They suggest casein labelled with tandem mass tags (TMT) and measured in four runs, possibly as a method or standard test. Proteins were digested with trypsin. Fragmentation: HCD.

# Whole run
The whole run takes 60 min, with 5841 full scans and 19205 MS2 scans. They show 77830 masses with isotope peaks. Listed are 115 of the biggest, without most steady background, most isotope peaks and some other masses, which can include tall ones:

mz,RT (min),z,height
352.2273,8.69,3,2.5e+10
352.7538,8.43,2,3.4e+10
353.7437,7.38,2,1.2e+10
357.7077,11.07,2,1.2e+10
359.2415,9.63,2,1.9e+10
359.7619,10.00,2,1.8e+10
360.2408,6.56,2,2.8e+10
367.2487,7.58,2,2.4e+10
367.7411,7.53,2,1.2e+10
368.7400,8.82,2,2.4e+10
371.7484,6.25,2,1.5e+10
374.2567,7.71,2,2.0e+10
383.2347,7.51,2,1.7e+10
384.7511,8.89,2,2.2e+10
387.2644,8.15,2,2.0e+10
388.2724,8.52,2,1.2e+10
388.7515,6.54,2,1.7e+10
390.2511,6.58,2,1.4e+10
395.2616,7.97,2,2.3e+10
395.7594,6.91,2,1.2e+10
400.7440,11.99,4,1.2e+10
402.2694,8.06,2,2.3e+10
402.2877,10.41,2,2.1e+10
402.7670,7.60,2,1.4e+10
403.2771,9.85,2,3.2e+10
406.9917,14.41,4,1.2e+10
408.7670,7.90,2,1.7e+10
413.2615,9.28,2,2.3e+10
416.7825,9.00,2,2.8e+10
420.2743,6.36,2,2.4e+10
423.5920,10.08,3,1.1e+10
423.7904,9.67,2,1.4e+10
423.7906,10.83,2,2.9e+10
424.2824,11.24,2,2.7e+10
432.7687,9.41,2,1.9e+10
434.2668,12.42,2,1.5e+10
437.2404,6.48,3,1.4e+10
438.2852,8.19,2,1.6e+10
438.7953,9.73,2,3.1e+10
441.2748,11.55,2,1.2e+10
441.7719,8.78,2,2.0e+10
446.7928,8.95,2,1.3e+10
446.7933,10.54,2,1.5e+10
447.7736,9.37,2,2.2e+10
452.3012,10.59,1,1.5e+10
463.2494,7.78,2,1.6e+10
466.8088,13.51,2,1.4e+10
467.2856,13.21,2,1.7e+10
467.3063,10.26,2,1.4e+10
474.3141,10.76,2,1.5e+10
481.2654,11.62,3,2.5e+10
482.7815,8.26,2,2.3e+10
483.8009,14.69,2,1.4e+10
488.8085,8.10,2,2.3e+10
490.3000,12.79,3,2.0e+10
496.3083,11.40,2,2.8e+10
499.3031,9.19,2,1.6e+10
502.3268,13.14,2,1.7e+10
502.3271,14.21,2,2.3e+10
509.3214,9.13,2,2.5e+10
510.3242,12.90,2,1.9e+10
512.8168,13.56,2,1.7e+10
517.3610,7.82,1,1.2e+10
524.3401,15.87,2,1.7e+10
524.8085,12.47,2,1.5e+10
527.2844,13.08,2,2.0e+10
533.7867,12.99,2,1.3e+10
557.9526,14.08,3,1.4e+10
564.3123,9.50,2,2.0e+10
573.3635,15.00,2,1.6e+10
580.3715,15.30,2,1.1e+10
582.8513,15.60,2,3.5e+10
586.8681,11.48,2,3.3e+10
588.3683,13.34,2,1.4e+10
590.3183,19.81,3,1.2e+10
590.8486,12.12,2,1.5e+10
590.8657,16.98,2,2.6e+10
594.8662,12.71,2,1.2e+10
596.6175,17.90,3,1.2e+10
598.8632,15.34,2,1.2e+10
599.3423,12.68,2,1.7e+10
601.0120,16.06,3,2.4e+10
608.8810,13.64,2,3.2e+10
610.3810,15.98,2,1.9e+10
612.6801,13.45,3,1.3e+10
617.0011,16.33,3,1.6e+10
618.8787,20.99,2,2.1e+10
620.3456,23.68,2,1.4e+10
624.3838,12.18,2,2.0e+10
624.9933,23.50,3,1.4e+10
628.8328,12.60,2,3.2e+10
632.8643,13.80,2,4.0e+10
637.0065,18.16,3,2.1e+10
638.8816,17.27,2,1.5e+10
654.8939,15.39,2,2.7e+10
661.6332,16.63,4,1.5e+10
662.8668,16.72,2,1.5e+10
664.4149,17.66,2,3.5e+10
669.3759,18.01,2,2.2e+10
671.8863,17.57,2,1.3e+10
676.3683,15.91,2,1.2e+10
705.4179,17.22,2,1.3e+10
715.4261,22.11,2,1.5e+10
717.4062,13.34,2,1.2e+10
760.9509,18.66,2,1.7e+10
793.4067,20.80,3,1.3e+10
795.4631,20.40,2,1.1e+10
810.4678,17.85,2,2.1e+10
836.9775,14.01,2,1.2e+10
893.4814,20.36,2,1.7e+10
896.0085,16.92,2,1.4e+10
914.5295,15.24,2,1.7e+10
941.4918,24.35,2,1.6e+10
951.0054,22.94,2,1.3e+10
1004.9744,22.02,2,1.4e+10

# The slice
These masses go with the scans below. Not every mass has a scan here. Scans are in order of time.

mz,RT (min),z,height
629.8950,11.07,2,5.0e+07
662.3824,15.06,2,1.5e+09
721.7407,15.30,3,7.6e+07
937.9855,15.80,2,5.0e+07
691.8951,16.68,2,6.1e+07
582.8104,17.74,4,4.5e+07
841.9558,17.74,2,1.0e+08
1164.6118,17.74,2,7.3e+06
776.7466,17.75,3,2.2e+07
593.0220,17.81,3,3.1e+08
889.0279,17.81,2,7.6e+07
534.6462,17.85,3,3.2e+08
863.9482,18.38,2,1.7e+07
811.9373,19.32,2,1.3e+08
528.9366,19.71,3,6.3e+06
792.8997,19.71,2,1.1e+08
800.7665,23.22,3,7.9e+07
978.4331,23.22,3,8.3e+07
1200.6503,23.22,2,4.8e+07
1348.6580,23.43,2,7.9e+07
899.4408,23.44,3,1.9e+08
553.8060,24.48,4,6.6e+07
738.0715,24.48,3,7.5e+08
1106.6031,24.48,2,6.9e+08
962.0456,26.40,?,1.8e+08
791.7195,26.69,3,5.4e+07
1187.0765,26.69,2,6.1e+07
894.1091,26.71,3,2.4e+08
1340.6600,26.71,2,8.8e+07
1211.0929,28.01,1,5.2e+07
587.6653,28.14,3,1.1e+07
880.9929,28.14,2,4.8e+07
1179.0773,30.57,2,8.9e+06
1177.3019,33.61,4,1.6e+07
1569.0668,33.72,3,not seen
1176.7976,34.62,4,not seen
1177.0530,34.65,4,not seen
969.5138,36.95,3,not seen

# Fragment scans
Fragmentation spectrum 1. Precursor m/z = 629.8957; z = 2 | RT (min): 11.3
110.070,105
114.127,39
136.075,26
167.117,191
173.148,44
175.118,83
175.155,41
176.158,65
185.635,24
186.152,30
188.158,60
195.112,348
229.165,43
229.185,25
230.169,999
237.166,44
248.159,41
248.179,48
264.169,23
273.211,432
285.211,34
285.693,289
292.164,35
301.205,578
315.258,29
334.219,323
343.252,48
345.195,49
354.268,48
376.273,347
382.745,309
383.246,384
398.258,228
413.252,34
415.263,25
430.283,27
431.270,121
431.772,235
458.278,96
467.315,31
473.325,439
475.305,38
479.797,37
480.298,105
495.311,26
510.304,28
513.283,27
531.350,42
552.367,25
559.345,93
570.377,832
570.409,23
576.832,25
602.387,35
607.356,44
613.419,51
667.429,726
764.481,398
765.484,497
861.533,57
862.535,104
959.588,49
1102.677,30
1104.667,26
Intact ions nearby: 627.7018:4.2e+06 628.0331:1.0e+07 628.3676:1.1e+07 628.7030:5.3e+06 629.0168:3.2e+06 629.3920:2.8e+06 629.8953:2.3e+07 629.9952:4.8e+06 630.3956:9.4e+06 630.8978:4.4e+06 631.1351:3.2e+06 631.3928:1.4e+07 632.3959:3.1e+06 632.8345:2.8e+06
What each peak is: cleaved tag at 230.169 | y3 at 570.377 | y4 at 667.429 | b1 at 301.205 | y2 at 473.325 | a1 at 273.211 | y5 at 764.481 | internal-PP at 195.112 | y1 at 376.273 | y4^2 at 334.219 | y5^2 at 382.745 | b2 at 398.258 | internal-PP-CO at 167.117 | y6^2 at 431.270 | y6 at 861.533 | y7^2 at 479.797 | internal-PPP at 292.164 | a3 at 467.315 | b3 at 495.311 | y3-H2O at 552.367
Top hit: (tmt)-APPPPPPK(tmt) 99%

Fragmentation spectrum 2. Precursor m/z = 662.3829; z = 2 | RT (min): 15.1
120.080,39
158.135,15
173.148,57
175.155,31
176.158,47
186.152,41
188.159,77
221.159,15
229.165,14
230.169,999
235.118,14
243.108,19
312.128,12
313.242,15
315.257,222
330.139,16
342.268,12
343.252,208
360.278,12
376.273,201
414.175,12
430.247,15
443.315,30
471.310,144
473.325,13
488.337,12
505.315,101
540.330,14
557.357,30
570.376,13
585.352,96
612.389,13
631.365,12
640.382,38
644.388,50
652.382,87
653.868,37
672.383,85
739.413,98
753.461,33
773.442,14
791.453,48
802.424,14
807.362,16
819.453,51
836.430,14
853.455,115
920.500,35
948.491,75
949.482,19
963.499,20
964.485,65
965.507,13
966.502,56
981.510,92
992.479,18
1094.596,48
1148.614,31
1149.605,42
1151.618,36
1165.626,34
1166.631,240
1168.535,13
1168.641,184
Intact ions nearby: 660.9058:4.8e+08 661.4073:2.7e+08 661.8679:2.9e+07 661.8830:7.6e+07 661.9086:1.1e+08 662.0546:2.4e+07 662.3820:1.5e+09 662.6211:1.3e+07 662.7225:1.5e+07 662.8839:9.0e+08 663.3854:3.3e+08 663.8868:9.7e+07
What each peak is: cleaved tag at 230.169 | a1 at 315.257 | b1 at 343.252 | y1 at 376.273 | b2 at 471.310 | y5 at 853.455 | y2 at 505.315 | y4 at 739.413 | b3 at 585.352 | y6 at 981.510 | y3 at 652.382 | b4 at 672.383 | b6 at 948.491 | y6-NH3 at 964.485 | b5 at 819.453 | a4 at 644.388 | a5 at 791.453 | Imm-F at 120.080 | prec-NH3^2 at 653.868 | a6 at 920.500 | a3 at 557.357 | a2 at 443.315 | y6-H2O at 963.499 | internal-QN at 243.108 | internal-QNS at 330.139 | y5-NH3 at 836.430 | b5-NH3 at 802.424 | internal-QNS-H2O at 312.128
Top hit: (tmt)-IQNSFEK(tmt) 99%

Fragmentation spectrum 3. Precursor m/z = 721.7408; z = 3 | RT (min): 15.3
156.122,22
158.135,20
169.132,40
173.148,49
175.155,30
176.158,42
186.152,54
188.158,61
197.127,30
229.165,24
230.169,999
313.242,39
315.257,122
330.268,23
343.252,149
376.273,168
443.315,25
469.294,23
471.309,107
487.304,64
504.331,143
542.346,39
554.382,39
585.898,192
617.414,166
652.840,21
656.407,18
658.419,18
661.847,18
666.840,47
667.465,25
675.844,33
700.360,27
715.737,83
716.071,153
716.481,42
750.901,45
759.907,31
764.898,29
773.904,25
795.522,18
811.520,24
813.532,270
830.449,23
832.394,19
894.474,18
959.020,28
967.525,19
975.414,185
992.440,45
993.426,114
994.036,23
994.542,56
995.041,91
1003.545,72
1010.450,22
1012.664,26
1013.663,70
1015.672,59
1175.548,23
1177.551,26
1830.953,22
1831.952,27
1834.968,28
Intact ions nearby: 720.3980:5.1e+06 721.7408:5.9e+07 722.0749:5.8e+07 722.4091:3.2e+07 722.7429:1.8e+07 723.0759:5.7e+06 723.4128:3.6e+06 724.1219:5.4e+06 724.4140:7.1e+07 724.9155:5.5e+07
What each peak is: none made
Top hit: none found

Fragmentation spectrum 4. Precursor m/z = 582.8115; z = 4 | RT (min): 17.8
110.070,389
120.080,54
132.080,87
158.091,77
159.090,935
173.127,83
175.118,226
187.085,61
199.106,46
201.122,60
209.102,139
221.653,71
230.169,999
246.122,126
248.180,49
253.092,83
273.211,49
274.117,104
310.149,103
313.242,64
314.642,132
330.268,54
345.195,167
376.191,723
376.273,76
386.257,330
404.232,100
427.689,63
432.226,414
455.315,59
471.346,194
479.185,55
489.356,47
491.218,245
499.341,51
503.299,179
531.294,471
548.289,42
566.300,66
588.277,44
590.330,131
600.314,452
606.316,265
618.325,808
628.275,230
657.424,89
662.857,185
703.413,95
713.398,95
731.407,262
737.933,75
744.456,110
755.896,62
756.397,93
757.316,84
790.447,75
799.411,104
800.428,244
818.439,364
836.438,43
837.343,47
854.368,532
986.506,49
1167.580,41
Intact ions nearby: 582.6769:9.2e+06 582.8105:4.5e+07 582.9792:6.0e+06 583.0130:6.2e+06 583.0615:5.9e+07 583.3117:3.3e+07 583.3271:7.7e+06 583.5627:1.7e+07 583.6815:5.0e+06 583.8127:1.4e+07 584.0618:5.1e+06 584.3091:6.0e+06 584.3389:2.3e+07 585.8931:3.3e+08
What each peak is: cleaved tag at 230.169 | Imm-W at 159.090 | b4 at 618.325 | y4 at 376.191 | y8 at 854.368 | b3 at 531.294 | b4-H2O at 600.314 | b2 at 432.226 | Imm-H at 110.070 | b6 at 818.439 | y9^2 at 606.316 | b5 at 731.407 | y5 at 491.218 | b6-H2O at 800.428 | y6 at 628.275 | y1 at 175.118 | internal-LK(tmt) at 471.346 | y10^2 at 662.857 | a3 at 503.299 | b1 at 345.195 | y6^2 at 314.642 | a4 at 590.330 | internal-SW-CO at 246.122 | internal-SWLK(tmt) at 744.456 | internal-SW at 274.117 | y12^2 at 799.411 | a2 at 404.232 | b5-H2O at 713.398 | a5 at 703.413 | y11^2 13C at 756.397 | internal-WLK(tmt) at 657.424 | y7 at 757.316 | internal-SL-CO at 173.127 | internal-HD at 253.092 | y1-NH3 at 158.091 | a6 at 790.447 | b9^2 at 737.933 | y8^2 at 427.689 | y11^2 at 755.896 | internal-SL at 201.122 | internal-K(tmt)P at 455.315 | internal-PEHD at 479.185 | b7-H2O at 986.506 | y8-NH3 at 837.343
Top hit: (tmt)-DSVSLSWLK(tmt)PEHDGGSR 99%

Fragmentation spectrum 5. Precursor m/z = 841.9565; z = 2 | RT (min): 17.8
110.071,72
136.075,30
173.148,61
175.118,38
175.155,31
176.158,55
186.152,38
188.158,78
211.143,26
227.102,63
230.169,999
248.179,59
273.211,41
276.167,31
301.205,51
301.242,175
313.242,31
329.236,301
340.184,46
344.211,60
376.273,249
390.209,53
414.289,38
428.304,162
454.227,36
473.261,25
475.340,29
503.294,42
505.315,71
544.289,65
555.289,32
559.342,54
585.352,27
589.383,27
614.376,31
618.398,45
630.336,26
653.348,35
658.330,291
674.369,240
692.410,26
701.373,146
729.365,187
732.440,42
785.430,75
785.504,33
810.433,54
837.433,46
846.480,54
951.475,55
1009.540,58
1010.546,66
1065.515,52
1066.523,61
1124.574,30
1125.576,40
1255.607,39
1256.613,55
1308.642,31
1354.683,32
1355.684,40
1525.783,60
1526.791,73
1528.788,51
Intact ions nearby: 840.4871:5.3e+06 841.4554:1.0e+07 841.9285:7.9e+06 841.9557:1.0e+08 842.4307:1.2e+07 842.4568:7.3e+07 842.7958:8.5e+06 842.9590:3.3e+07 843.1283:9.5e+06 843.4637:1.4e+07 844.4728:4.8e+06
What each peak is: cleaved tag at 230.169 | b1 at 329.236 | y1 at 376.273 | b4 at 674.369 | a1 at 301.242 | b2 at 428.304 | y2 at 505.315 | y6 13C at 1010.546 | b7 13C at 1066.523 | y6 at 1009.540 | y8 13C at 1256.613 | b6 at 951.475 | y5 at 846.480 | b3 at 559.342 | b7 at 1065.515 | b5 at 837.433 | y3 at 618.398 | y4 at 732.440 | y7 13C at 1125.576 | y9 13C at 1355.684 | y8 at 1255.607 | y9 at 1354.683 | Imm-Y at 136.075 | y7 at 1124.574
Top hit: (tmt)-VVMDYNNLEK(tmt) 99%

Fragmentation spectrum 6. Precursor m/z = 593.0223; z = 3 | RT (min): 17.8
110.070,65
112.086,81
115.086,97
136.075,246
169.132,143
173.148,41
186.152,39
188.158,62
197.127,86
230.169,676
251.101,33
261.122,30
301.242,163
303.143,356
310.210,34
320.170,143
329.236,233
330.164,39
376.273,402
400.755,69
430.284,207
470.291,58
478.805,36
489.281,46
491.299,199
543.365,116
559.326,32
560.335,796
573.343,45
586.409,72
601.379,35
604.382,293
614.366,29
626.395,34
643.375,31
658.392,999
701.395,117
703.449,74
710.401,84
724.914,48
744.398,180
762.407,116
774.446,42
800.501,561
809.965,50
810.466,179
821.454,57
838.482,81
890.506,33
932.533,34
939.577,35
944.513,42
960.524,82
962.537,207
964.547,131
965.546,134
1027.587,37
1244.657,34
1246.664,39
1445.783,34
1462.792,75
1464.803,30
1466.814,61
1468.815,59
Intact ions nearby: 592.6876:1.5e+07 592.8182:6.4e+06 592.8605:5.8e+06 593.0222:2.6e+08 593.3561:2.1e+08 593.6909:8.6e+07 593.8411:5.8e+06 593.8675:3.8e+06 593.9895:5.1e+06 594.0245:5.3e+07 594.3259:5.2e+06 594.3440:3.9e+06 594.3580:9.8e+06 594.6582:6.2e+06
What each peak is: b4 at 658.392 | y7^2 at 560.335 | cleaved tag at 230.169 | y5 at 800.501 | y1 at 376.273 | y3 at 604.382 | Imm-Y at 136.075 | b1 at 329.236 | b2 at 430.284 | y2 at 491.299 | a1 at 301.242 | internal-PV-CO at 169.132 | internal-YR at 320.170 | b10^2 at 701.395 | b3 at 543.365 | internal-PV at 197.127 | b6-NH3 at 960.524 | Imm-R-NH3 at 112.086 | y4 at 703.449 | y5^2 at 400.755 | y6-NH3^2 at 470.291 | b5 at 821.454 | y10^2 at 724.914 | b6^2 at 489.281 | internal-TLD at 330.164 | y6^2 at 478.805 | y6-NH3 at 939.577 | internal-PVI at 310.210
Top hit: (tmt)-VTLDYRPVIDK(tmt) 99%

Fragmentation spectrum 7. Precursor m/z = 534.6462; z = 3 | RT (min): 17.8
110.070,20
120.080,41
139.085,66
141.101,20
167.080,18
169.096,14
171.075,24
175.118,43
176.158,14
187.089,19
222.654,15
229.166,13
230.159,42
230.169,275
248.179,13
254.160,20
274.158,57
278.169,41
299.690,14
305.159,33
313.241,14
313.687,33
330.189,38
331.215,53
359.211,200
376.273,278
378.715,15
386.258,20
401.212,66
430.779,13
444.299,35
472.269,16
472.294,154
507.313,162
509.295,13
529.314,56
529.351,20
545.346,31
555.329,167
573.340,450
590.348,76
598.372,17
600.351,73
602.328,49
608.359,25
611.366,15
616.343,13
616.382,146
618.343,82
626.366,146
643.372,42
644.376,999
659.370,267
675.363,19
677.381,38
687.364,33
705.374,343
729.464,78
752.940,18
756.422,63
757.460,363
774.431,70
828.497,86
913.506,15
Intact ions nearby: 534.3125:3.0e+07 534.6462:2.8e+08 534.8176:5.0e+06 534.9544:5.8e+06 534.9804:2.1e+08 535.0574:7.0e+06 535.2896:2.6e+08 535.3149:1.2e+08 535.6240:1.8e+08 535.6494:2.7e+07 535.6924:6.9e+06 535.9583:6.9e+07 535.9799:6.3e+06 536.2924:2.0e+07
What each peak is: b4 at 644.376 | b3 at 573.340 | b5 at 757.460 | y1 at 376.273 | cleaved tag at 230.169 | y4-H2O at 659.370 | b1 at 359.211 | b3-H2O at 555.329 | y2 at 507.313 | b2 at 472.294 | b4-H2O at 626.366 | a4 at 616.382 | b6 at 828.497 | a5 at 729.464 | y3-H2O at 590.348 | y5 at 774.431 | internal-PS(-h2o)-CO at 139.085 | y5-H2O at 756.422 | a1 at 331.215 | y4 at 677.381 | y4-H2O^2 at 330.189 | a2 at 444.299 | a3 at 545.346 | y3 at 608.359 | internal-S(-h2o)T at 171.075 | internal-AP-CO at 141.101 | y2^2 at 254.160 | internal-PS(-h2o) at 167.080 | y5-H2O^2 at 378.715 | internal-AP at 169.096
Top hit: (tmt)-EITALAPS(-h2o)TMK(tmt) 55% / (tmt)-EITALAPST(-h2o)MK(tmt) 35%

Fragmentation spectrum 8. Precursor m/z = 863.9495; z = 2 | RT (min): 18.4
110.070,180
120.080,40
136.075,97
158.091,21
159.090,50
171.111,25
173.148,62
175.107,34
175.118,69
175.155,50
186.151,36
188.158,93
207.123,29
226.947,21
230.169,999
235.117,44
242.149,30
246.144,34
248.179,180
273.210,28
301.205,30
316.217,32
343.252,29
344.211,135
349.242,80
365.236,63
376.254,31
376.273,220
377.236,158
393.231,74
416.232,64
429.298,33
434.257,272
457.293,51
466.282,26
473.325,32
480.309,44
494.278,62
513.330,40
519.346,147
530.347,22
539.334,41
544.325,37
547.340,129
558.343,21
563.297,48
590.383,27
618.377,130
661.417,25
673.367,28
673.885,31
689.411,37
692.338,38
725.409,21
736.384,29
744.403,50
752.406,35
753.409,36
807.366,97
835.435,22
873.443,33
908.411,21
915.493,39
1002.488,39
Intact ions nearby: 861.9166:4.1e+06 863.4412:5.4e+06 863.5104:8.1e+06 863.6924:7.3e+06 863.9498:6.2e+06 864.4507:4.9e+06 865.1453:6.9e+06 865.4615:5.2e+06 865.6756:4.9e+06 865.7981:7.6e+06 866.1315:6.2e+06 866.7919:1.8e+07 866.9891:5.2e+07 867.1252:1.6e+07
What each peak is: cleaved tag at 230.169 | y1 at 376.273 | b1 at 344.211 | Imm-Y at 136.075 | b2 at 457.293 | Imm-W at 159.090 | b5 at 744.403 | y2 at 539.334 | b7 at 1002.488 | b3 at 544.325 | b6 at 873.443 | a2 at 429.298 | a1 at 316.217 | b4 at 673.367 | y3 at 725.409
Top hit: (tmt)-NISEAEEWYK(tmt) 99%

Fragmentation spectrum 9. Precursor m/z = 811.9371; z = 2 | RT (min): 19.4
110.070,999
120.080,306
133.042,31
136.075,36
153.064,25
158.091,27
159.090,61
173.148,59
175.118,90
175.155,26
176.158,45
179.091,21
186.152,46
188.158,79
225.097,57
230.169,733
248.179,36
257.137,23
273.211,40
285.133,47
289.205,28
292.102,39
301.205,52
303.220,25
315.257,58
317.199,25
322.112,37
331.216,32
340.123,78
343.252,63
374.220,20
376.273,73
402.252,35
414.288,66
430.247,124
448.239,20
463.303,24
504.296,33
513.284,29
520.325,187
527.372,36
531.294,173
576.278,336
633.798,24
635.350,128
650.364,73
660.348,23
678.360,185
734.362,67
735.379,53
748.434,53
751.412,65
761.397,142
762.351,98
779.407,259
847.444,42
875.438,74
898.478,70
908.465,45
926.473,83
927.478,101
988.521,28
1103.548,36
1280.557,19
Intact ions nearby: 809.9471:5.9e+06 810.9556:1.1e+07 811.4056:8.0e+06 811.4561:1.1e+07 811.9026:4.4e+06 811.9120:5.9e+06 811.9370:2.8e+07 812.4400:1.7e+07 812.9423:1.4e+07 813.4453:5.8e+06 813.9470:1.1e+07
What each peak is: cleaved tag at 230.169 | b4 at 576.278 | y3 at 520.325 | y4 at 635.350 | b5 at 762.351 | b6 at 875.438 | y1 at 376.273 | a5 at 734.362 | Imm-W at 159.090 | y5 at 748.434 | a6 at 847.444 | b8 at 1103.548 | a1 at 289.205 | b7 at 988.521 | b1 at 317.199 | y2 at 463.303 | b2 at 374.220
Top hit: (tmt)-SGSDWILN(deam)GSK(tmt) 99%

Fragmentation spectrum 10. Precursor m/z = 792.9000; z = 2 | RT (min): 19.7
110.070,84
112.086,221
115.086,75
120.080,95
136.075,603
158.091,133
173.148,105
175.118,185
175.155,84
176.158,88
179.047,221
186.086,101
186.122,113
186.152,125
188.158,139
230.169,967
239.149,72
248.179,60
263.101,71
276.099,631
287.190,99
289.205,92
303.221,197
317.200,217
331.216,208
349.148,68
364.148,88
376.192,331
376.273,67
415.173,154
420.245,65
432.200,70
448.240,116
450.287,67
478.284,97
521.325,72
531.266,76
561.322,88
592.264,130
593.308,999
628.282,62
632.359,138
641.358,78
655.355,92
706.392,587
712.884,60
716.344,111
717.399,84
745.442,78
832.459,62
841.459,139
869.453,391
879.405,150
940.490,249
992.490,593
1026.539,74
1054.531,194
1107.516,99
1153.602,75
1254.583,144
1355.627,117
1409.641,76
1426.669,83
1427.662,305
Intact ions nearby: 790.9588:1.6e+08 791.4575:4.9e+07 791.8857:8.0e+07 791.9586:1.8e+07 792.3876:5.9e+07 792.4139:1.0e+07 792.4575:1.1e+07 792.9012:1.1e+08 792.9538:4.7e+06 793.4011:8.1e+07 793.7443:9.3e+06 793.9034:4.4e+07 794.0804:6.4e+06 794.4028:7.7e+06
What each peak is: b3 at 593.308 | cleaved tag at 230.169 | y2 at 276.099 | Imm-Y at 136.075 | y8 at 992.490 | b4 at 706.392 | b5 at 869.453 | b6 at 940.490 | Imm-R-NH3 at 112.086 | y1 at 179.047 | b1 at 331.216 | a1 at 303.221 | b7 at 1054.531 | y3-NH3 at 415.173 | y7 at 879.405 | y10 at 1254.583 | a5 at 841.459 | internal-AN-CO at 158.091 | y6 at 716.344 | internal-AN at 186.086 | y9 at 1107.516 | b2 at 478.284 | Imm-F at 120.080 | b9^2 at 655.355 | y4 at 531.266 | b8 at 1153.602 | a7 at 1026.539 | internal-FD at 263.101 | y3 at 432.200 | internal-YAN at 349.148 | a2 at 450.287 | y5-NH3 at 628.282
Top hit: (tmt)-TFDLYANVRPC(cam) 99%

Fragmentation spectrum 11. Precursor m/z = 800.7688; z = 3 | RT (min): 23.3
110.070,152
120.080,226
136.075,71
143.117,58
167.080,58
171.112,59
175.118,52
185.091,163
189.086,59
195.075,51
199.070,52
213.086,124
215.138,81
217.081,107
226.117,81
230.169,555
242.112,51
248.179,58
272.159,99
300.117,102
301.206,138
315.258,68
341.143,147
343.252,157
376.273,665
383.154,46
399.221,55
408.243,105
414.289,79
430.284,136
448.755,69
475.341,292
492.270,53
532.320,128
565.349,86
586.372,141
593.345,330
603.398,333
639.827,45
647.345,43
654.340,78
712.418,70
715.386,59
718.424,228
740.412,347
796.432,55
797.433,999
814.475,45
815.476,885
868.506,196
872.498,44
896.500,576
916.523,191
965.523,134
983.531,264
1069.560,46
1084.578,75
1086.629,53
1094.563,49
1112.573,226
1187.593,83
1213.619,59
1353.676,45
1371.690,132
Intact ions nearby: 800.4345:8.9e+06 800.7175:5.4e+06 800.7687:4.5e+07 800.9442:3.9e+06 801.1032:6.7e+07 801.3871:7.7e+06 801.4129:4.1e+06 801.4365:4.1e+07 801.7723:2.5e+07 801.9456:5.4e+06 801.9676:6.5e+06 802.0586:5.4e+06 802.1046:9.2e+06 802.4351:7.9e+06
What each peak is: b5 at 797.433 | y5 at 815.476 | y1 at 376.273 | b6 at 896.500 | cleaved tag at 230.169 | b4 at 740.412 | y3 at 603.398 | b3 at 593.345 | y2 at 475.341 | b7 at 983.531 | y4 at 718.424 | b8 at 1112.573 | Imm-F at 120.080 | a6 at 868.506 | y6 at 916.523 | internal-PD-CO at 185.091 | b1 at 343.252 | internal-PDQ at 341.143 | y3-NH3 at 586.372 | b2 at 430.284 | b7-H2O at 965.523 | b11 at 1371.690 | internal-PD at 213.086 | internal-SE at 217.081 | y5^2 at 408.243 | internal-TGL at 272.159 | a3 at 565.349 | internal-LT at 215.138 | a8 at 1084.578 | Imm-Y at 136.075 | a4 at 712.418 | a1 at 315.258 | internal-GL at 171.112 | internal-SE-CO at 189.086 | b9 at 1213.619 | internal-GL-CO at 143.117 | y8 at 1086.629 | internal-SE-H2O at 199.070 | b8-H2O at 1094.563 | b11-H2O at 1353.676
Top hit: (tmt)-LSYFGVSETTGLTPDQVK(tmt) 99%

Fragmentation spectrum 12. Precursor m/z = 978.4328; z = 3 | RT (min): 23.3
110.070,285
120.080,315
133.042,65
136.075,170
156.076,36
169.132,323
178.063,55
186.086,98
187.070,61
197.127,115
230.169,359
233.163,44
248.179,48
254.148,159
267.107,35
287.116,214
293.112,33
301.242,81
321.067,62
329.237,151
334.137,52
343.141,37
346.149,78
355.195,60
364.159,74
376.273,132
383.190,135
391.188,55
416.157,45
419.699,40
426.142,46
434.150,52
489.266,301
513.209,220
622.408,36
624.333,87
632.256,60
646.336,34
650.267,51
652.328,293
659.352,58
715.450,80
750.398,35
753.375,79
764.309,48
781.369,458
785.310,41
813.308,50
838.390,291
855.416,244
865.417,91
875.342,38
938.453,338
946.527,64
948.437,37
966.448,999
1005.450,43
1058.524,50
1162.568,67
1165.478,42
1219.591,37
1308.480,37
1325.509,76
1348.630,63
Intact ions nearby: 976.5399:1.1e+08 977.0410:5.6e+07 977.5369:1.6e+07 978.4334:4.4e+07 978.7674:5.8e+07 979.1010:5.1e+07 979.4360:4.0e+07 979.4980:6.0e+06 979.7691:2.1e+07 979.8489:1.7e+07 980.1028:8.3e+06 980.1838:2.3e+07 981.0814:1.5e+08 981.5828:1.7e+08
What each peak is: b6 at 966.448 | b4 at 781.369 | cleaved tag at 230.169 | a6 at 938.453 | internal-PV-CO at 169.132 | Imm-F at 120.080 | b2 at 489.266 | b3 at 652.328 | b5 at 838.390 | Imm-H at 110.070 | y4 at 513.209 | y2 at 287.116 | Imm-Y at 136.075 | internal-PVG at 254.148 | b1 at 329.237 | internal-PVGE at 383.190 | internal-PV at 197.127 | internal-GQ at 186.086 | a3 at 624.333 | a1 at 301.242 | a4 at 753.375 | internal-HPE-H2O at 346.149 | y10 at 1325.509 | internal-HPE at 364.159 | b8 at 1162.568 | Imm-C(cam) at 133.042 | b10 at 1348.630 | internal-C(cam)C(cam) at 321.067 | internal-EG at 187.070 | y5-H2O at 632.256 | internal-IC(cam)C(cam) at 434.150 | internal-GEF at 334.137 | y5 at 650.267 | y6 at 764.309 | y3 at 416.157 | y8 at 1005.450 | y9 at 1165.478 | y7-NH3 at 875.342 | y10-NH3 at 1308.480 | b9 at 1219.591 | b6-H2O at 948.437 | internal-EH at 267.107 | internal-YE at 293.112
Top hit: (tmt)-VC(cam)YEGQPVGEFIC(cam)C(cam)LQNHPEHM 99%

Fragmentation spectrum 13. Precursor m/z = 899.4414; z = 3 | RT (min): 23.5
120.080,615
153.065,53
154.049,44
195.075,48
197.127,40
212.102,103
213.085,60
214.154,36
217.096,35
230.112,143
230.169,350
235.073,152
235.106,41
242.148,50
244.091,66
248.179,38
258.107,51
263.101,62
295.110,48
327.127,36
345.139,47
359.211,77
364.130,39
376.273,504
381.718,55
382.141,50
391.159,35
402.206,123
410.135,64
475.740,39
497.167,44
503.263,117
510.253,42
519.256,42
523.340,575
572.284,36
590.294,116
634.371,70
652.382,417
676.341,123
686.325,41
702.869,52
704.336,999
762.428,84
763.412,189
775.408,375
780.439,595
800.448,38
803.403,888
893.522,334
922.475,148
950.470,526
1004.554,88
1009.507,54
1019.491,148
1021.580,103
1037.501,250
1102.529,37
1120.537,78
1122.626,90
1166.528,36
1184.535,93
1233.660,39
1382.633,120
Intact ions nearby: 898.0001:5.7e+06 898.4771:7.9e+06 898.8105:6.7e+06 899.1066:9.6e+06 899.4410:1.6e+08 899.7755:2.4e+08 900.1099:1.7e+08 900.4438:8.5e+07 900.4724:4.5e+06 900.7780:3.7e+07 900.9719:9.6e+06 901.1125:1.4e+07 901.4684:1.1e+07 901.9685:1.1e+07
What each peak is: b5 at 704.336 | b6 at 803.403 | Imm-F at 120.080 | y4 at 780.439 | y2 at 523.340 | b7 at 950.470 | y1 at 376.273 | y3 at 652.382 | a6 at 775.408 | cleaved tag at 230.169 | y5 at 893.522 | b8 at 1037.501 | y4-NH3 at 763.412 | internal-SM(ox) at 235.073 | b8-H2O at 1019.491 | a7 at 922.475 | internal-QT at 230.112 | a5 at 676.341 | b11-CH4SO at 1382.633 | b3 at 503.263 | b4 at 590.294 | internal-QT-H2O at 212.102 | y6 at 1021.580 | b9 at 1184.535 | y7 at 1122.626 | y6-NH3 at 1004.554 | y4-H2O at 762.428 | b9-CH4SO at 1120.537 | b1 at 359.211 | y3-H2O at 634.371 | internal-DQ at 244.091 | internal-M(ox)FD at 410.135 | internal-FD at 263.101 | y4-H2O^2 at 381.718 | a8 at 1009.507 | internal-QE at 258.107 | internal-FSM(ox) at 382.141 | internal-QI at 242.148 | internal-M(ox)F at 295.110 | internal-DQT at 345.139 | internal-SM(ox)FD at 497.167 | b5-H2O at 686.325 | internal-FS at 235.106 | y8-NH3 at 1233.660 | internal-FSM(ox)-H2O at 364.130 | internal-QI-CO at 214.154 | b4-H2O at 572.284 | b9-H2O at 1166.528 | internal-DQT-H2O at 327.127 | internal-FS-H2O at 217.096 | internal-FDQ at 391.159
Top hit: (tmt)-EGSSNVFSM(ox)FDQTQIQEFK(tmt) 99%

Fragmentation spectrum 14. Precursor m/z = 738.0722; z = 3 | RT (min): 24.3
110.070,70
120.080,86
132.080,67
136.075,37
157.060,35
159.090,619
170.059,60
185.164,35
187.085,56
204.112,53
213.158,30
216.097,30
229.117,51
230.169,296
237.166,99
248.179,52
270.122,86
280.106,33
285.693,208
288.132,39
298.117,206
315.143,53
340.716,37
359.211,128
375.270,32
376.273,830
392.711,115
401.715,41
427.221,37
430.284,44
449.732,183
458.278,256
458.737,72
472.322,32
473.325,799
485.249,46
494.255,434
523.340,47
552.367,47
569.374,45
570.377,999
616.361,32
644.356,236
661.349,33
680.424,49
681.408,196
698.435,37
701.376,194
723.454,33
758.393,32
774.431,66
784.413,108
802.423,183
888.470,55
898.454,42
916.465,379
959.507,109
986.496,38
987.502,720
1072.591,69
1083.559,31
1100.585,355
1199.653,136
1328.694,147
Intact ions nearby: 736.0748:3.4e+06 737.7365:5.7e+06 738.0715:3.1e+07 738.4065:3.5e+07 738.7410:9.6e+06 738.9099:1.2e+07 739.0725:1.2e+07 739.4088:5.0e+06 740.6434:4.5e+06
What each peak is: y3 at 570.377 | y1 at 376.273 | y2 at 473.325 | b7 at 987.502 | Imm-W at 159.090 | b6 at 916.465 | b8 at 1100.585 | cleaved tag at 230.169 | b2 at 458.278 | b3 at 644.356 | y3^2 at 285.693 | y4-NH3 at 681.408 | b4 at 701.376 | b5 at 802.423 | b10 at 1328.694 | b9 at 1199.653 | b1 at 359.211 | a7 at 959.507 | b5-H2O at 784.413 | y2^2 at 237.166 | a8 at 1072.591 | a5 at 774.431 | a6 at 888.470 | internal-WQ at 315.143 | internal-VE at 229.117 | y4-H2O at 680.424 | y3-H2O at 552.367 | a2 at 430.284 | b6-H2O at 898.454 | y4 at 698.435 | internal-LV-CO at 185.164 | a3 at 616.361 | b8-NH3 at 1083.559 | internal-TN at 216.097 | internal-LV at 213.158
Top hit: (tmt)-EVWGTNALVEWQPPK(tmt) 99%

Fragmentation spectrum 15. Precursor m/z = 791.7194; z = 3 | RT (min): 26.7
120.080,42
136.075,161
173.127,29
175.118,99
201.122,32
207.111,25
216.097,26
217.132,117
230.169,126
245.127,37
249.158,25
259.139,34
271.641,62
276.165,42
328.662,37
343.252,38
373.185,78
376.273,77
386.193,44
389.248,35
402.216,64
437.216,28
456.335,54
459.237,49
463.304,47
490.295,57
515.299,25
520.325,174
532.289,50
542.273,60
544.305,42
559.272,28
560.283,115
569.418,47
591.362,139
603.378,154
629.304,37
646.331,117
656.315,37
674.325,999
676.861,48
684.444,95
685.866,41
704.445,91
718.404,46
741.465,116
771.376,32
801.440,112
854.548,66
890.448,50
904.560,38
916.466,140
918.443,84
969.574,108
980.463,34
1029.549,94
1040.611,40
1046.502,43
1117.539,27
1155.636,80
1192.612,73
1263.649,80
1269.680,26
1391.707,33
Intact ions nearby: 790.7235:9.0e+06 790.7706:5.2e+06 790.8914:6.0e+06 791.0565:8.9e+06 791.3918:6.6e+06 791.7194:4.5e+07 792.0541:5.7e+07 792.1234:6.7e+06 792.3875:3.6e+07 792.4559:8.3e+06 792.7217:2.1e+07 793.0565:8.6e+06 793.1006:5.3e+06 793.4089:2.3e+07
What each peak is: b5 at 674.325 | Imm-Y at 136.075 | y5 at 603.378 | y8-CH4SO at 916.466 | cleaved tag at 230.169 | internal-PF-CO at 217.132 | a5 at 646.331 | b4 at 560.283 | y7-CH4SO at 801.440 | y1 at 175.118 | y9-CH4SO at 1029.549 | b7 at 918.443 | y11-CH4SO at 1263.649 | internal-PFQ at 373.185 | y10-CH4SO at 1192.612 | b2 at 402.216 | b4-H2O at 542.273 | y4 at 490.295 | a7 at 890.448 | a4 at 532.289 | b3 at 459.237 | y6 at 718.404 | b8 at 1046.502 | Imm-F at 120.080 | y2 at 276.165 | b5-H2O at 656.315 | internal-PF at 245.127 | y3 at 389.248 | y8 at 980.463 | y2-NH3 at 259.139 | y12-CH4SO at 1391.707 | b6 at 771.376 | b9 at 1117.539 | internal-TN at 216.097
Top hit: (tmt)-GDGTNPFQAYLDM(ox)DLTLTR 99%

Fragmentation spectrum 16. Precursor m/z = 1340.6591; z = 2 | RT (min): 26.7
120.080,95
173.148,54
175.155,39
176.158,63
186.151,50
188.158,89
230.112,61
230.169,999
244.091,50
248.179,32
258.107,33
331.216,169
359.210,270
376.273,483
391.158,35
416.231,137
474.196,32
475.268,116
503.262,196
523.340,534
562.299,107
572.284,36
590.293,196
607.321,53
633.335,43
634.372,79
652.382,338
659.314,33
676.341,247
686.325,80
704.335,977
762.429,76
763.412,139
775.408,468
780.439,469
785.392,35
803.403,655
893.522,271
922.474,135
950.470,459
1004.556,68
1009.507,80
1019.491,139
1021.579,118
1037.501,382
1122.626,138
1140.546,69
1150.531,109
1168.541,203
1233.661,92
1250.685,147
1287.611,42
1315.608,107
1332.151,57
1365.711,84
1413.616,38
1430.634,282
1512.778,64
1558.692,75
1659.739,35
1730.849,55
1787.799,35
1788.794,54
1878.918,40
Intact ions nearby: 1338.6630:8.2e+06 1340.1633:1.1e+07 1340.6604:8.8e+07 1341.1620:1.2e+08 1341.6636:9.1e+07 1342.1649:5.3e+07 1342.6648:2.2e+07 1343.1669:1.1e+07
Compared with scan 13, this peptide measures about 16.00 Da lighter. The peaks in common include that scan's b8, y1, y2, y3, y4, y5, y6 and y7. Shifted by that mass: that scan's b9 to 1168.541.
What each peak is: cleaved tag at 230.169 | b5 at 704.335 | b6 at 803.403 | y2 at 523.340 | y1 at 376.273 | y4 at 780.439 | a6 at 775.408 | b7 at 950.470 | b8 at 1037.501 | y3 at 652.382 | b11 at 1430.634 | y5 at 893.522 | b1 at 359.210 | a5 at 676.341 | b9 at 1168.541 | b3 at 503.262 | b4 at 590.293 | a1 at 331.216 | y8 at 1250.685 | y4-NH3 at 763.412 | b8-H2O at 1019.491 | y7 at 1122.626 | b2 at 416.231 | a7 at 922.474 | y6 at 1021.579 | a3 at 475.268 | b9-H2O at 1150.531 | a4 at 562.299 | b10 at 1315.608 | Imm-F at 120.080 | y8-NH3 at 1233.661 | y9 at 1365.711 | b5-H2O at 686.325 | a8 at 1009.507 | y3-H2O at 634.372 | y4-H2O at 762.429 | b12 at 1558.692 | a9 at 1140.546 | y6-NH3 at 1004.556 | y10 at 1512.778 | internal-QT at 230.112 | prec-NH3^2 at 1332.151 | y12 at 1730.849 | b14 13C at 1788.794 | internal-DQ at 244.091 | a10 at 1287.611 | b11-NH3 at 1413.616 | b4-H2O at 572.284 | b13 at 1659.739 | b6-H2O at 785.392 | b14 at 1787.799 | internal-FDQ at 391.158 | internal-QE at 258.107
Top hit: (tmt)-EGSSNVFSMFDQTQIQEFK(tmt) 99%

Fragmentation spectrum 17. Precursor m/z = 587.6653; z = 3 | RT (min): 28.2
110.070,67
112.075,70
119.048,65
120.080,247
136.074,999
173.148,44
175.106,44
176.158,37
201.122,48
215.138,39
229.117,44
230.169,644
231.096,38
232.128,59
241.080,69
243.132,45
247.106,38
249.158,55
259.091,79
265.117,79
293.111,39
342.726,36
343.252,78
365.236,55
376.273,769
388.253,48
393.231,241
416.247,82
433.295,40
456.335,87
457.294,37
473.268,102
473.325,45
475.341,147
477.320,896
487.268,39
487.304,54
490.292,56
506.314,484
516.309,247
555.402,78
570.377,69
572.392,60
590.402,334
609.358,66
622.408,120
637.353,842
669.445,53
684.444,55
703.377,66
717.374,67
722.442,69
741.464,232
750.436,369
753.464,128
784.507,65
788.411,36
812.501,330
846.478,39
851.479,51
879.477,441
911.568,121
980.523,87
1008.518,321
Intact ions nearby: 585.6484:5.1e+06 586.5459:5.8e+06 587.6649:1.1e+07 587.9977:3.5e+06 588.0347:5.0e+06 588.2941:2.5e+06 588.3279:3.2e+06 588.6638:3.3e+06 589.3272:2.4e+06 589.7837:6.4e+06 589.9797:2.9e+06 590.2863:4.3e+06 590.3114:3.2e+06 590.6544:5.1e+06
What each peak is: Imm-Y at 136.074 | y2 at 477.320 | b3 at 637.353 | y1 at 376.273 | cleaved tag at 230.169 | b2 at 506.314 | b5 at 879.477 | b4 at 750.436 | y3 at 590.402 | b6 at 1008.518 | b1 at 393.231 | y4 at 753.464 | a6 at 980.523 | internal-EY-CO at 265.117 | internal-EE at 259.091 | internal-EE-H2O at 241.080 | a4 at 722.442 | a3 at 609.358 | y3-H2O at 572.392 | a1 at 365.236 | a5 at 851.479 | internal-IE at 243.132 | internal-EY at 293.111 | internal-LT at 215.138 | internal-EE-CO at 231.096
Top hit: (tmt)-YLMIEEYLTK(tmt) 99%

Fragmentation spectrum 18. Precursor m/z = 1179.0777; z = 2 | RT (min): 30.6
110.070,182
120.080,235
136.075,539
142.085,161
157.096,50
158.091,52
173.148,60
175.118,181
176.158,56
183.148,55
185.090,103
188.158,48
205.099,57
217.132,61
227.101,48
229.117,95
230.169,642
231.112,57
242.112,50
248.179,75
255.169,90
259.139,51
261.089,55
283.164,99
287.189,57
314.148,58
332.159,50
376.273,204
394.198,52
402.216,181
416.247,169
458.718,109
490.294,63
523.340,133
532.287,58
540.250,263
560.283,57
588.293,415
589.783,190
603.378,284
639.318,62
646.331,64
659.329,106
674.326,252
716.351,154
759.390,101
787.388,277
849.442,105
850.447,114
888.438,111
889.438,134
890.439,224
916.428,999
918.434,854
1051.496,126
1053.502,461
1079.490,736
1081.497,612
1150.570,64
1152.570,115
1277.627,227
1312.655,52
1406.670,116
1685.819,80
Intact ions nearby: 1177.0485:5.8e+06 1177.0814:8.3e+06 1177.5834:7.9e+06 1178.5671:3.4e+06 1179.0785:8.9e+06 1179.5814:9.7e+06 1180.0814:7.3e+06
Relative to scan 15, this peptide measures about 16.00 Da lighter. The peaks in common include scan 15's b2, b4, b5, y1, y4 and y5.
What each peak is: cleaved tag at 230.169 | Imm-Y at 136.075 | y5 at 603.378 | b5 at 674.326 | Imm-F at 120.080 | y15-H2O^2 at 890.439 | y1 at 175.118 | b2 at 402.216 | y7 13C at 850.447 | y7 at 849.442 | a5 at 646.331 | y4 at 490.294 | a4 at 532.287 | b1 at 287.189 | b4 at 560.283 | y1-NH3 at 158.091 | y2-NH3 at 259.139
Top hit: (tmt)-GDGTNPFQAYLDMDLTLTR 99%

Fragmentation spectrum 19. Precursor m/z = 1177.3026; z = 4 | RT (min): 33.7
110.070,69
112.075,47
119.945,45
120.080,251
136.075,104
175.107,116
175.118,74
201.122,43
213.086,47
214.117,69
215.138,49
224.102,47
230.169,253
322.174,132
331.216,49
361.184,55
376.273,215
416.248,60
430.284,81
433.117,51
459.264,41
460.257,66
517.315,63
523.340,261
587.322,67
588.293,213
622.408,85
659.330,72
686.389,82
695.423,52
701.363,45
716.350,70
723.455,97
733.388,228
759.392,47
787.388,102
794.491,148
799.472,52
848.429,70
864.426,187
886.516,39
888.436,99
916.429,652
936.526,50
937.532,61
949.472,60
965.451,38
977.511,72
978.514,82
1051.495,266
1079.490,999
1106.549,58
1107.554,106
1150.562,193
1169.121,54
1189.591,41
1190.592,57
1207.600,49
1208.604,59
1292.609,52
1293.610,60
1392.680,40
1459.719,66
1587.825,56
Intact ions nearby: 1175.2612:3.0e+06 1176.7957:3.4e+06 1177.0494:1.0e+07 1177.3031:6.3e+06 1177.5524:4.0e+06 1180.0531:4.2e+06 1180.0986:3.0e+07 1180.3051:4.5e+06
What each peak is: cleaved tag at 230.169 | Imm-F at 120.080 | b5 at 733.388 | b6 at 864.426 | b8 13C at 1107.554 | y6 at 686.389 | b7 13C at 978.514 | y1 at 175.118 | b7 at 977.511 | Imm-H at 110.070 | y5 at 587.322 | y8-NH3^2 at 460.257 | b3 at 517.315 | y8 13C at 937.532 | b9 13C at 1208.604 | b8 at 1106.549 | b9-H2O 13C at 1190.592 | internal-FVN at 361.184 | y7 at 799.472 | internal-SDDD at 433.117 | y8 at 936.526 | b1 at 331.216 | b9 at 1207.600 | y4 at 459.264 | b9-H2O at 1189.591
Top hit: (tmt)-TSVSEMLETLSDDDFVNVASFNSNAQDVSC(cam)FQHLVQANVR at M+3 55% / (tmt)-TSVSEMLETLSDDDFVN(deam)VASFNSNAQDVSC(cam)FQHLVQANVR at M+2 10% / (tmt)-TSVSEMLETLSDDDFVNVASFNSNAQDVSC(cam)FQ(deam)HLVQANVR at M+2 10% / (tmt)-TSVSEMLETLSDDDFVNVASFN(deam)SNAQDVSC(cam)FQHLVQANVR at M+2 5%

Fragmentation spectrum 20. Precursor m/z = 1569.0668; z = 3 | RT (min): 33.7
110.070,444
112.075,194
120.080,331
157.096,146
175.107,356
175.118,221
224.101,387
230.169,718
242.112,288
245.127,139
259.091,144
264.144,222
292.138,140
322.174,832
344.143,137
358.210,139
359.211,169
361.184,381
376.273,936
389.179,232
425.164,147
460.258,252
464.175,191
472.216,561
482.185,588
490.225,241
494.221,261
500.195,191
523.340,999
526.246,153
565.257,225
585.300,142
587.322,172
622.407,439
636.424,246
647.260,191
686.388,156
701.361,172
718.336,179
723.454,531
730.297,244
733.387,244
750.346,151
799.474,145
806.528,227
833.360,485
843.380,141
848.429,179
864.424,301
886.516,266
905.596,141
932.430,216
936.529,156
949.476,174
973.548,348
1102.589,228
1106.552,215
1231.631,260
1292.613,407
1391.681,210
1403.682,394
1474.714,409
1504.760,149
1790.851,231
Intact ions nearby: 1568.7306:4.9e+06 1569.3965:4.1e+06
What each peak is: cleaved tag at 230.169 | Imm-H at 110.070 | Imm-F at 120.080 | b6 at 864.424 | y8-NH3^2 at 460.258 | b5 at 733.387 | y1 at 175.118 | b8 at 1106.552 | y5 at 587.322 | y8 at 936.529 | y6 at 686.388 | y7 at 799.474
Top hit: (tmt)-TSVSEMLETLSDDDFVNVASFNSNAQDVSC(cam)FQHLVQANVR at M+2 45%

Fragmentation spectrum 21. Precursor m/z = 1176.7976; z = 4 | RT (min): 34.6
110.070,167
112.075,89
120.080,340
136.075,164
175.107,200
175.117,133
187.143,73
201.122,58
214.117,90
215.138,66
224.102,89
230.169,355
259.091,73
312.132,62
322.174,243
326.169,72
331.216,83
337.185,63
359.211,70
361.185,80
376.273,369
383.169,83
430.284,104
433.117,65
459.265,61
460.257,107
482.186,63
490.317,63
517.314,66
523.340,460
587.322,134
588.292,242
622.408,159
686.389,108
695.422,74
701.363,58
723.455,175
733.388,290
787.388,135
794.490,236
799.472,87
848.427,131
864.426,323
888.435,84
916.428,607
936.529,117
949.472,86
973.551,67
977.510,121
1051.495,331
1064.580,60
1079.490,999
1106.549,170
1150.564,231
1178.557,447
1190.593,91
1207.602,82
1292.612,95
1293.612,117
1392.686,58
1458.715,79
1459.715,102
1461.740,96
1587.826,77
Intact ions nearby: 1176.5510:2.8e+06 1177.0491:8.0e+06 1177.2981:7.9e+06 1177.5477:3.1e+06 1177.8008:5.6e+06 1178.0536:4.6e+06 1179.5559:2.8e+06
What each peak is: cleaved tag at 230.169 | Imm-F at 120.080 | b6 at 864.426 | b5 at 733.388 | b8 at 1106.549 | Imm-H at 110.070 | y5 at 587.322 | y1 at 175.117 | b7 at 977.510 | y8 at 936.529 | y6 at 686.389 | y8-NH3^2 at 460.257 | y12 13C at 1459.715 | y7 at 799.472 | b1 at 331.216 | b9 at 1207.602 | y12 at 1458.715 | b3 at 517.314 | internal-SDDD at 433.117 | y4 at 459.265 | y9 at 1064.580
Top hit: (tmt)-TSVSEMLETLSDDDFVN(deam)VASFNSNAQDVSC(cam)FQHLVQANVR 25% / (tmt)-TSVSEMLETLSDDDFVNVASFN(deam)SNAQDVSC(cam)FQHLVQANVR 20% / (tmt)-TSVSEMLETLSDDDFVNVASFNSN(deam)AQDVSC(cam)FQHLVQANVR 20% / (tmt)-TSVSEMLETLSDDDFVNVASFNSNAQ(deam)DVSC(cam)FQHLVQANVR 10%

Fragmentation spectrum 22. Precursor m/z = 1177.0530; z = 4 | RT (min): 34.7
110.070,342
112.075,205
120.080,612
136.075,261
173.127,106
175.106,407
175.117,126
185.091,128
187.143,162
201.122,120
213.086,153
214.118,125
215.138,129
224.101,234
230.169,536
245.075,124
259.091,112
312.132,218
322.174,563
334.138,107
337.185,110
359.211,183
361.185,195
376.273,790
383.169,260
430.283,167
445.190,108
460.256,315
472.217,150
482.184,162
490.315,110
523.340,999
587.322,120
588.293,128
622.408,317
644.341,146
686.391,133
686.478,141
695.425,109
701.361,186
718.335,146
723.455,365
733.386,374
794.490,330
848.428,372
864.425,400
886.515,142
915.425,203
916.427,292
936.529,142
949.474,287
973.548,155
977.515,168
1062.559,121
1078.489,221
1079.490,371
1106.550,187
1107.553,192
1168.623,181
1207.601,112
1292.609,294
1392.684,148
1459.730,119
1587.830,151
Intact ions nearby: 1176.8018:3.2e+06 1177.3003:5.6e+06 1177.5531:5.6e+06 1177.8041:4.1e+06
What each peak is: Imm-F at 120.080 | cleaved tag at 230.169 | b6 at 864.425 | b5 at 733.386 | Imm-H at 110.070 | y8-NH3^2 at 460.256 | internal-FVN at 361.185 | b8 13C at 1107.553 | b8 at 1106.550 | b7 at 977.515 | y8 at 936.529 | y6 at 686.391 | y1 at 175.117 | y5 at 587.322 | b9 at 1207.601
Top hit: (tmt)-TSVSEMLETLSDDDFVNVASFNSNAQDVSC(cam)FQHLVQANVR at M+2 55%

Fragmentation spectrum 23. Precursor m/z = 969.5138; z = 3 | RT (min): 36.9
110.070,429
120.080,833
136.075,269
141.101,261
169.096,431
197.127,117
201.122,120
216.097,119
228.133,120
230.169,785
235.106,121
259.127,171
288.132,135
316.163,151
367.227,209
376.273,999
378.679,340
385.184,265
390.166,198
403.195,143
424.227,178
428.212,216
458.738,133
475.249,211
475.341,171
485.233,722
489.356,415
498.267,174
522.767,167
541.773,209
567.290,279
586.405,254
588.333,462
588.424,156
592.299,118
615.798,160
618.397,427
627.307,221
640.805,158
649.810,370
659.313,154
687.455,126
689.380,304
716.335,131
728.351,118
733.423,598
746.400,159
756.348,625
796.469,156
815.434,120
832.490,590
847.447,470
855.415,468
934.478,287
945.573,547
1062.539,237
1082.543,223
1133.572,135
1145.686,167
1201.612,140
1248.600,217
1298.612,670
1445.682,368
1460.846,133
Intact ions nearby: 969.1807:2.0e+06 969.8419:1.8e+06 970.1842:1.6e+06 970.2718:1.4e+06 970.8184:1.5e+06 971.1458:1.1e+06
What each peak is: y1 at 376.273 | Imm-F at 120.080 | cleaved tag at 230.169 | b6^2 at 485.233 | b9 at 1298.612 | b4 at 756.348 | y4 at 733.423 | y5 at 832.490 | y6 at 945.573 | b5 at 855.415 | internal-PA at 169.096 | Imm-H at 110.070 | y3 at 618.397 | y2 at 489.356 | b9^2 at 649.810 | b10 at 1445.682 | b4^2 at 378.679 | internal-PA-CO at 141.101 | b7 at 1082.543 | b3 at 627.307 | b5^2 at 428.212 | b1 at 367.227 | b7^2 at 541.773 | b2 at 498.267 | y8 at 1145.686 | b9-H2O^2 at 640.805 | internal-FPA at 316.163 | internal-PAFS at 403.195 | y11 at 1460.846 | internal-FS at 235.106 | internal-SI at 201.122 | internal-NL at 228.133 | b8^2 at 592.299 | a4 at 728.351
Top hit: (tmt)-HMEEVNLTDFPAFSIIVDELK(tmt) at M+1 99%

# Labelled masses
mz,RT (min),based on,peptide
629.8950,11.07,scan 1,(tmt)-APPPPPPK(tmt)
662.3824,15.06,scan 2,(tmt)-IQNSFEK(tmt)
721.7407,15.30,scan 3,not assigned
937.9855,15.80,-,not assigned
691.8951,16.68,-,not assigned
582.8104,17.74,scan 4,(tmt)-DSVSLSWLK(tmt)PEHDGGSR
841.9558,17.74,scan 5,(tmt)-VVMDYNNLEK(tmt)
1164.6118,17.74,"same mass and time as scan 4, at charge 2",(tmt)-DSVSLSWLK(tmt)PEHDGGSR
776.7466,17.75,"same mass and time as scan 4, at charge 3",(tmt)-DSVSLSWLK(tmt)PEHDGGSR
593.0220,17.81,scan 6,(tmt)-VTLDYRPVIDK(tmt)
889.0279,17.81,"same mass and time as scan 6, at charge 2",(tmt)-VTLDYRPVIDK(tmt)
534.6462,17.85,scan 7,(tmt)-EITALAPS(-h2o)TMK(tmt) (site uncertain)
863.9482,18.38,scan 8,(tmt)-NISEAEEWYK(tmt)
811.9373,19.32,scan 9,(tmt)-SGSDWILN(deam)GSK(tmt)
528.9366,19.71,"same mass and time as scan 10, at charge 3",(tmt)-TFDLYANVRPC(cam)
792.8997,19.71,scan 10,(tmt)-TFDLYANVRPC(cam)
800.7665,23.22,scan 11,(tmt)-LSYFGVSETTGLTPDQVK(tmt)
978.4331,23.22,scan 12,(tmt)-VC(cam)YEGQPVGEFIC(cam)C(cam)LQNHPEHM
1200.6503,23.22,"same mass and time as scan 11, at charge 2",(tmt)-LSYFGVSETTGLTPDQVK(tmt)
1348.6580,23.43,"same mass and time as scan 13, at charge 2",(tmt)-EGSSNVFSM(ox)FDQTQIQEFK(tmt)
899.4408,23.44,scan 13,(tmt)-EGSSNVFSM(ox)FDQTQIQEFK(tmt)
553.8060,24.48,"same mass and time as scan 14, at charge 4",(tmt)-EVWGTNALVEWQPPK(tmt)
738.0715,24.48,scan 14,(tmt)-EVWGTNALVEWQPPK(tmt)
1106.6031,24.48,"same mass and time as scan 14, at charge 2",(tmt)-EVWGTNALVEWQPPK(tmt)
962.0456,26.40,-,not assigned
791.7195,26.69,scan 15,(tmt)-GDGTNPFQAYLDM(ox)DLTLTR
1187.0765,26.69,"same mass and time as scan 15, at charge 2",(tmt)-GDGTNPFQAYLDM(ox)DLTLTR
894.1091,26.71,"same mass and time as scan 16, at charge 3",(tmt)-EGSSNVFSMFDQTQIQEFK(tmt)
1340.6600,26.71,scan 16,(tmt)-EGSSNVFSMFDQTQIQEFK(tmt)
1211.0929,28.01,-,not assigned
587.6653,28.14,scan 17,(tmt)-YLMIEEYLTK(tmt)
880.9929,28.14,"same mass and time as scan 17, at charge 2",(tmt)-YLMIEEYLTK(tmt)
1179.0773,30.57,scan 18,(tmt)-GDGTNPFQAYLDMDLTLTR
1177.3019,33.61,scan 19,(tmt)-TSVSEMLETLSDDDFVNVASFNSNAQDVSC(cam)FQHLVQANVR at M+3 (uncertain)
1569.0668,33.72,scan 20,(tmt)-TSVSEMLETLSDDDFVNVASFNSNAQDVSC(cam)FQHLVQANVR at M+2 (only a guess)
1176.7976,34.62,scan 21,(tmt)-TSVSEMLETLSDDDFVN(deam)VASFNSNAQDVSC(cam)FQHLVQANVR (only a guess)
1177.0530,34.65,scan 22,(tmt)-TSVSEMLETLSDDDFVNVASFNSNAQDVSC(cam)FQHLVQANVR at M+2 (uncertain)
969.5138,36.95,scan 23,(tmt)-HMEEVNLTDFPAFSIIVDELK(tmt) at M+1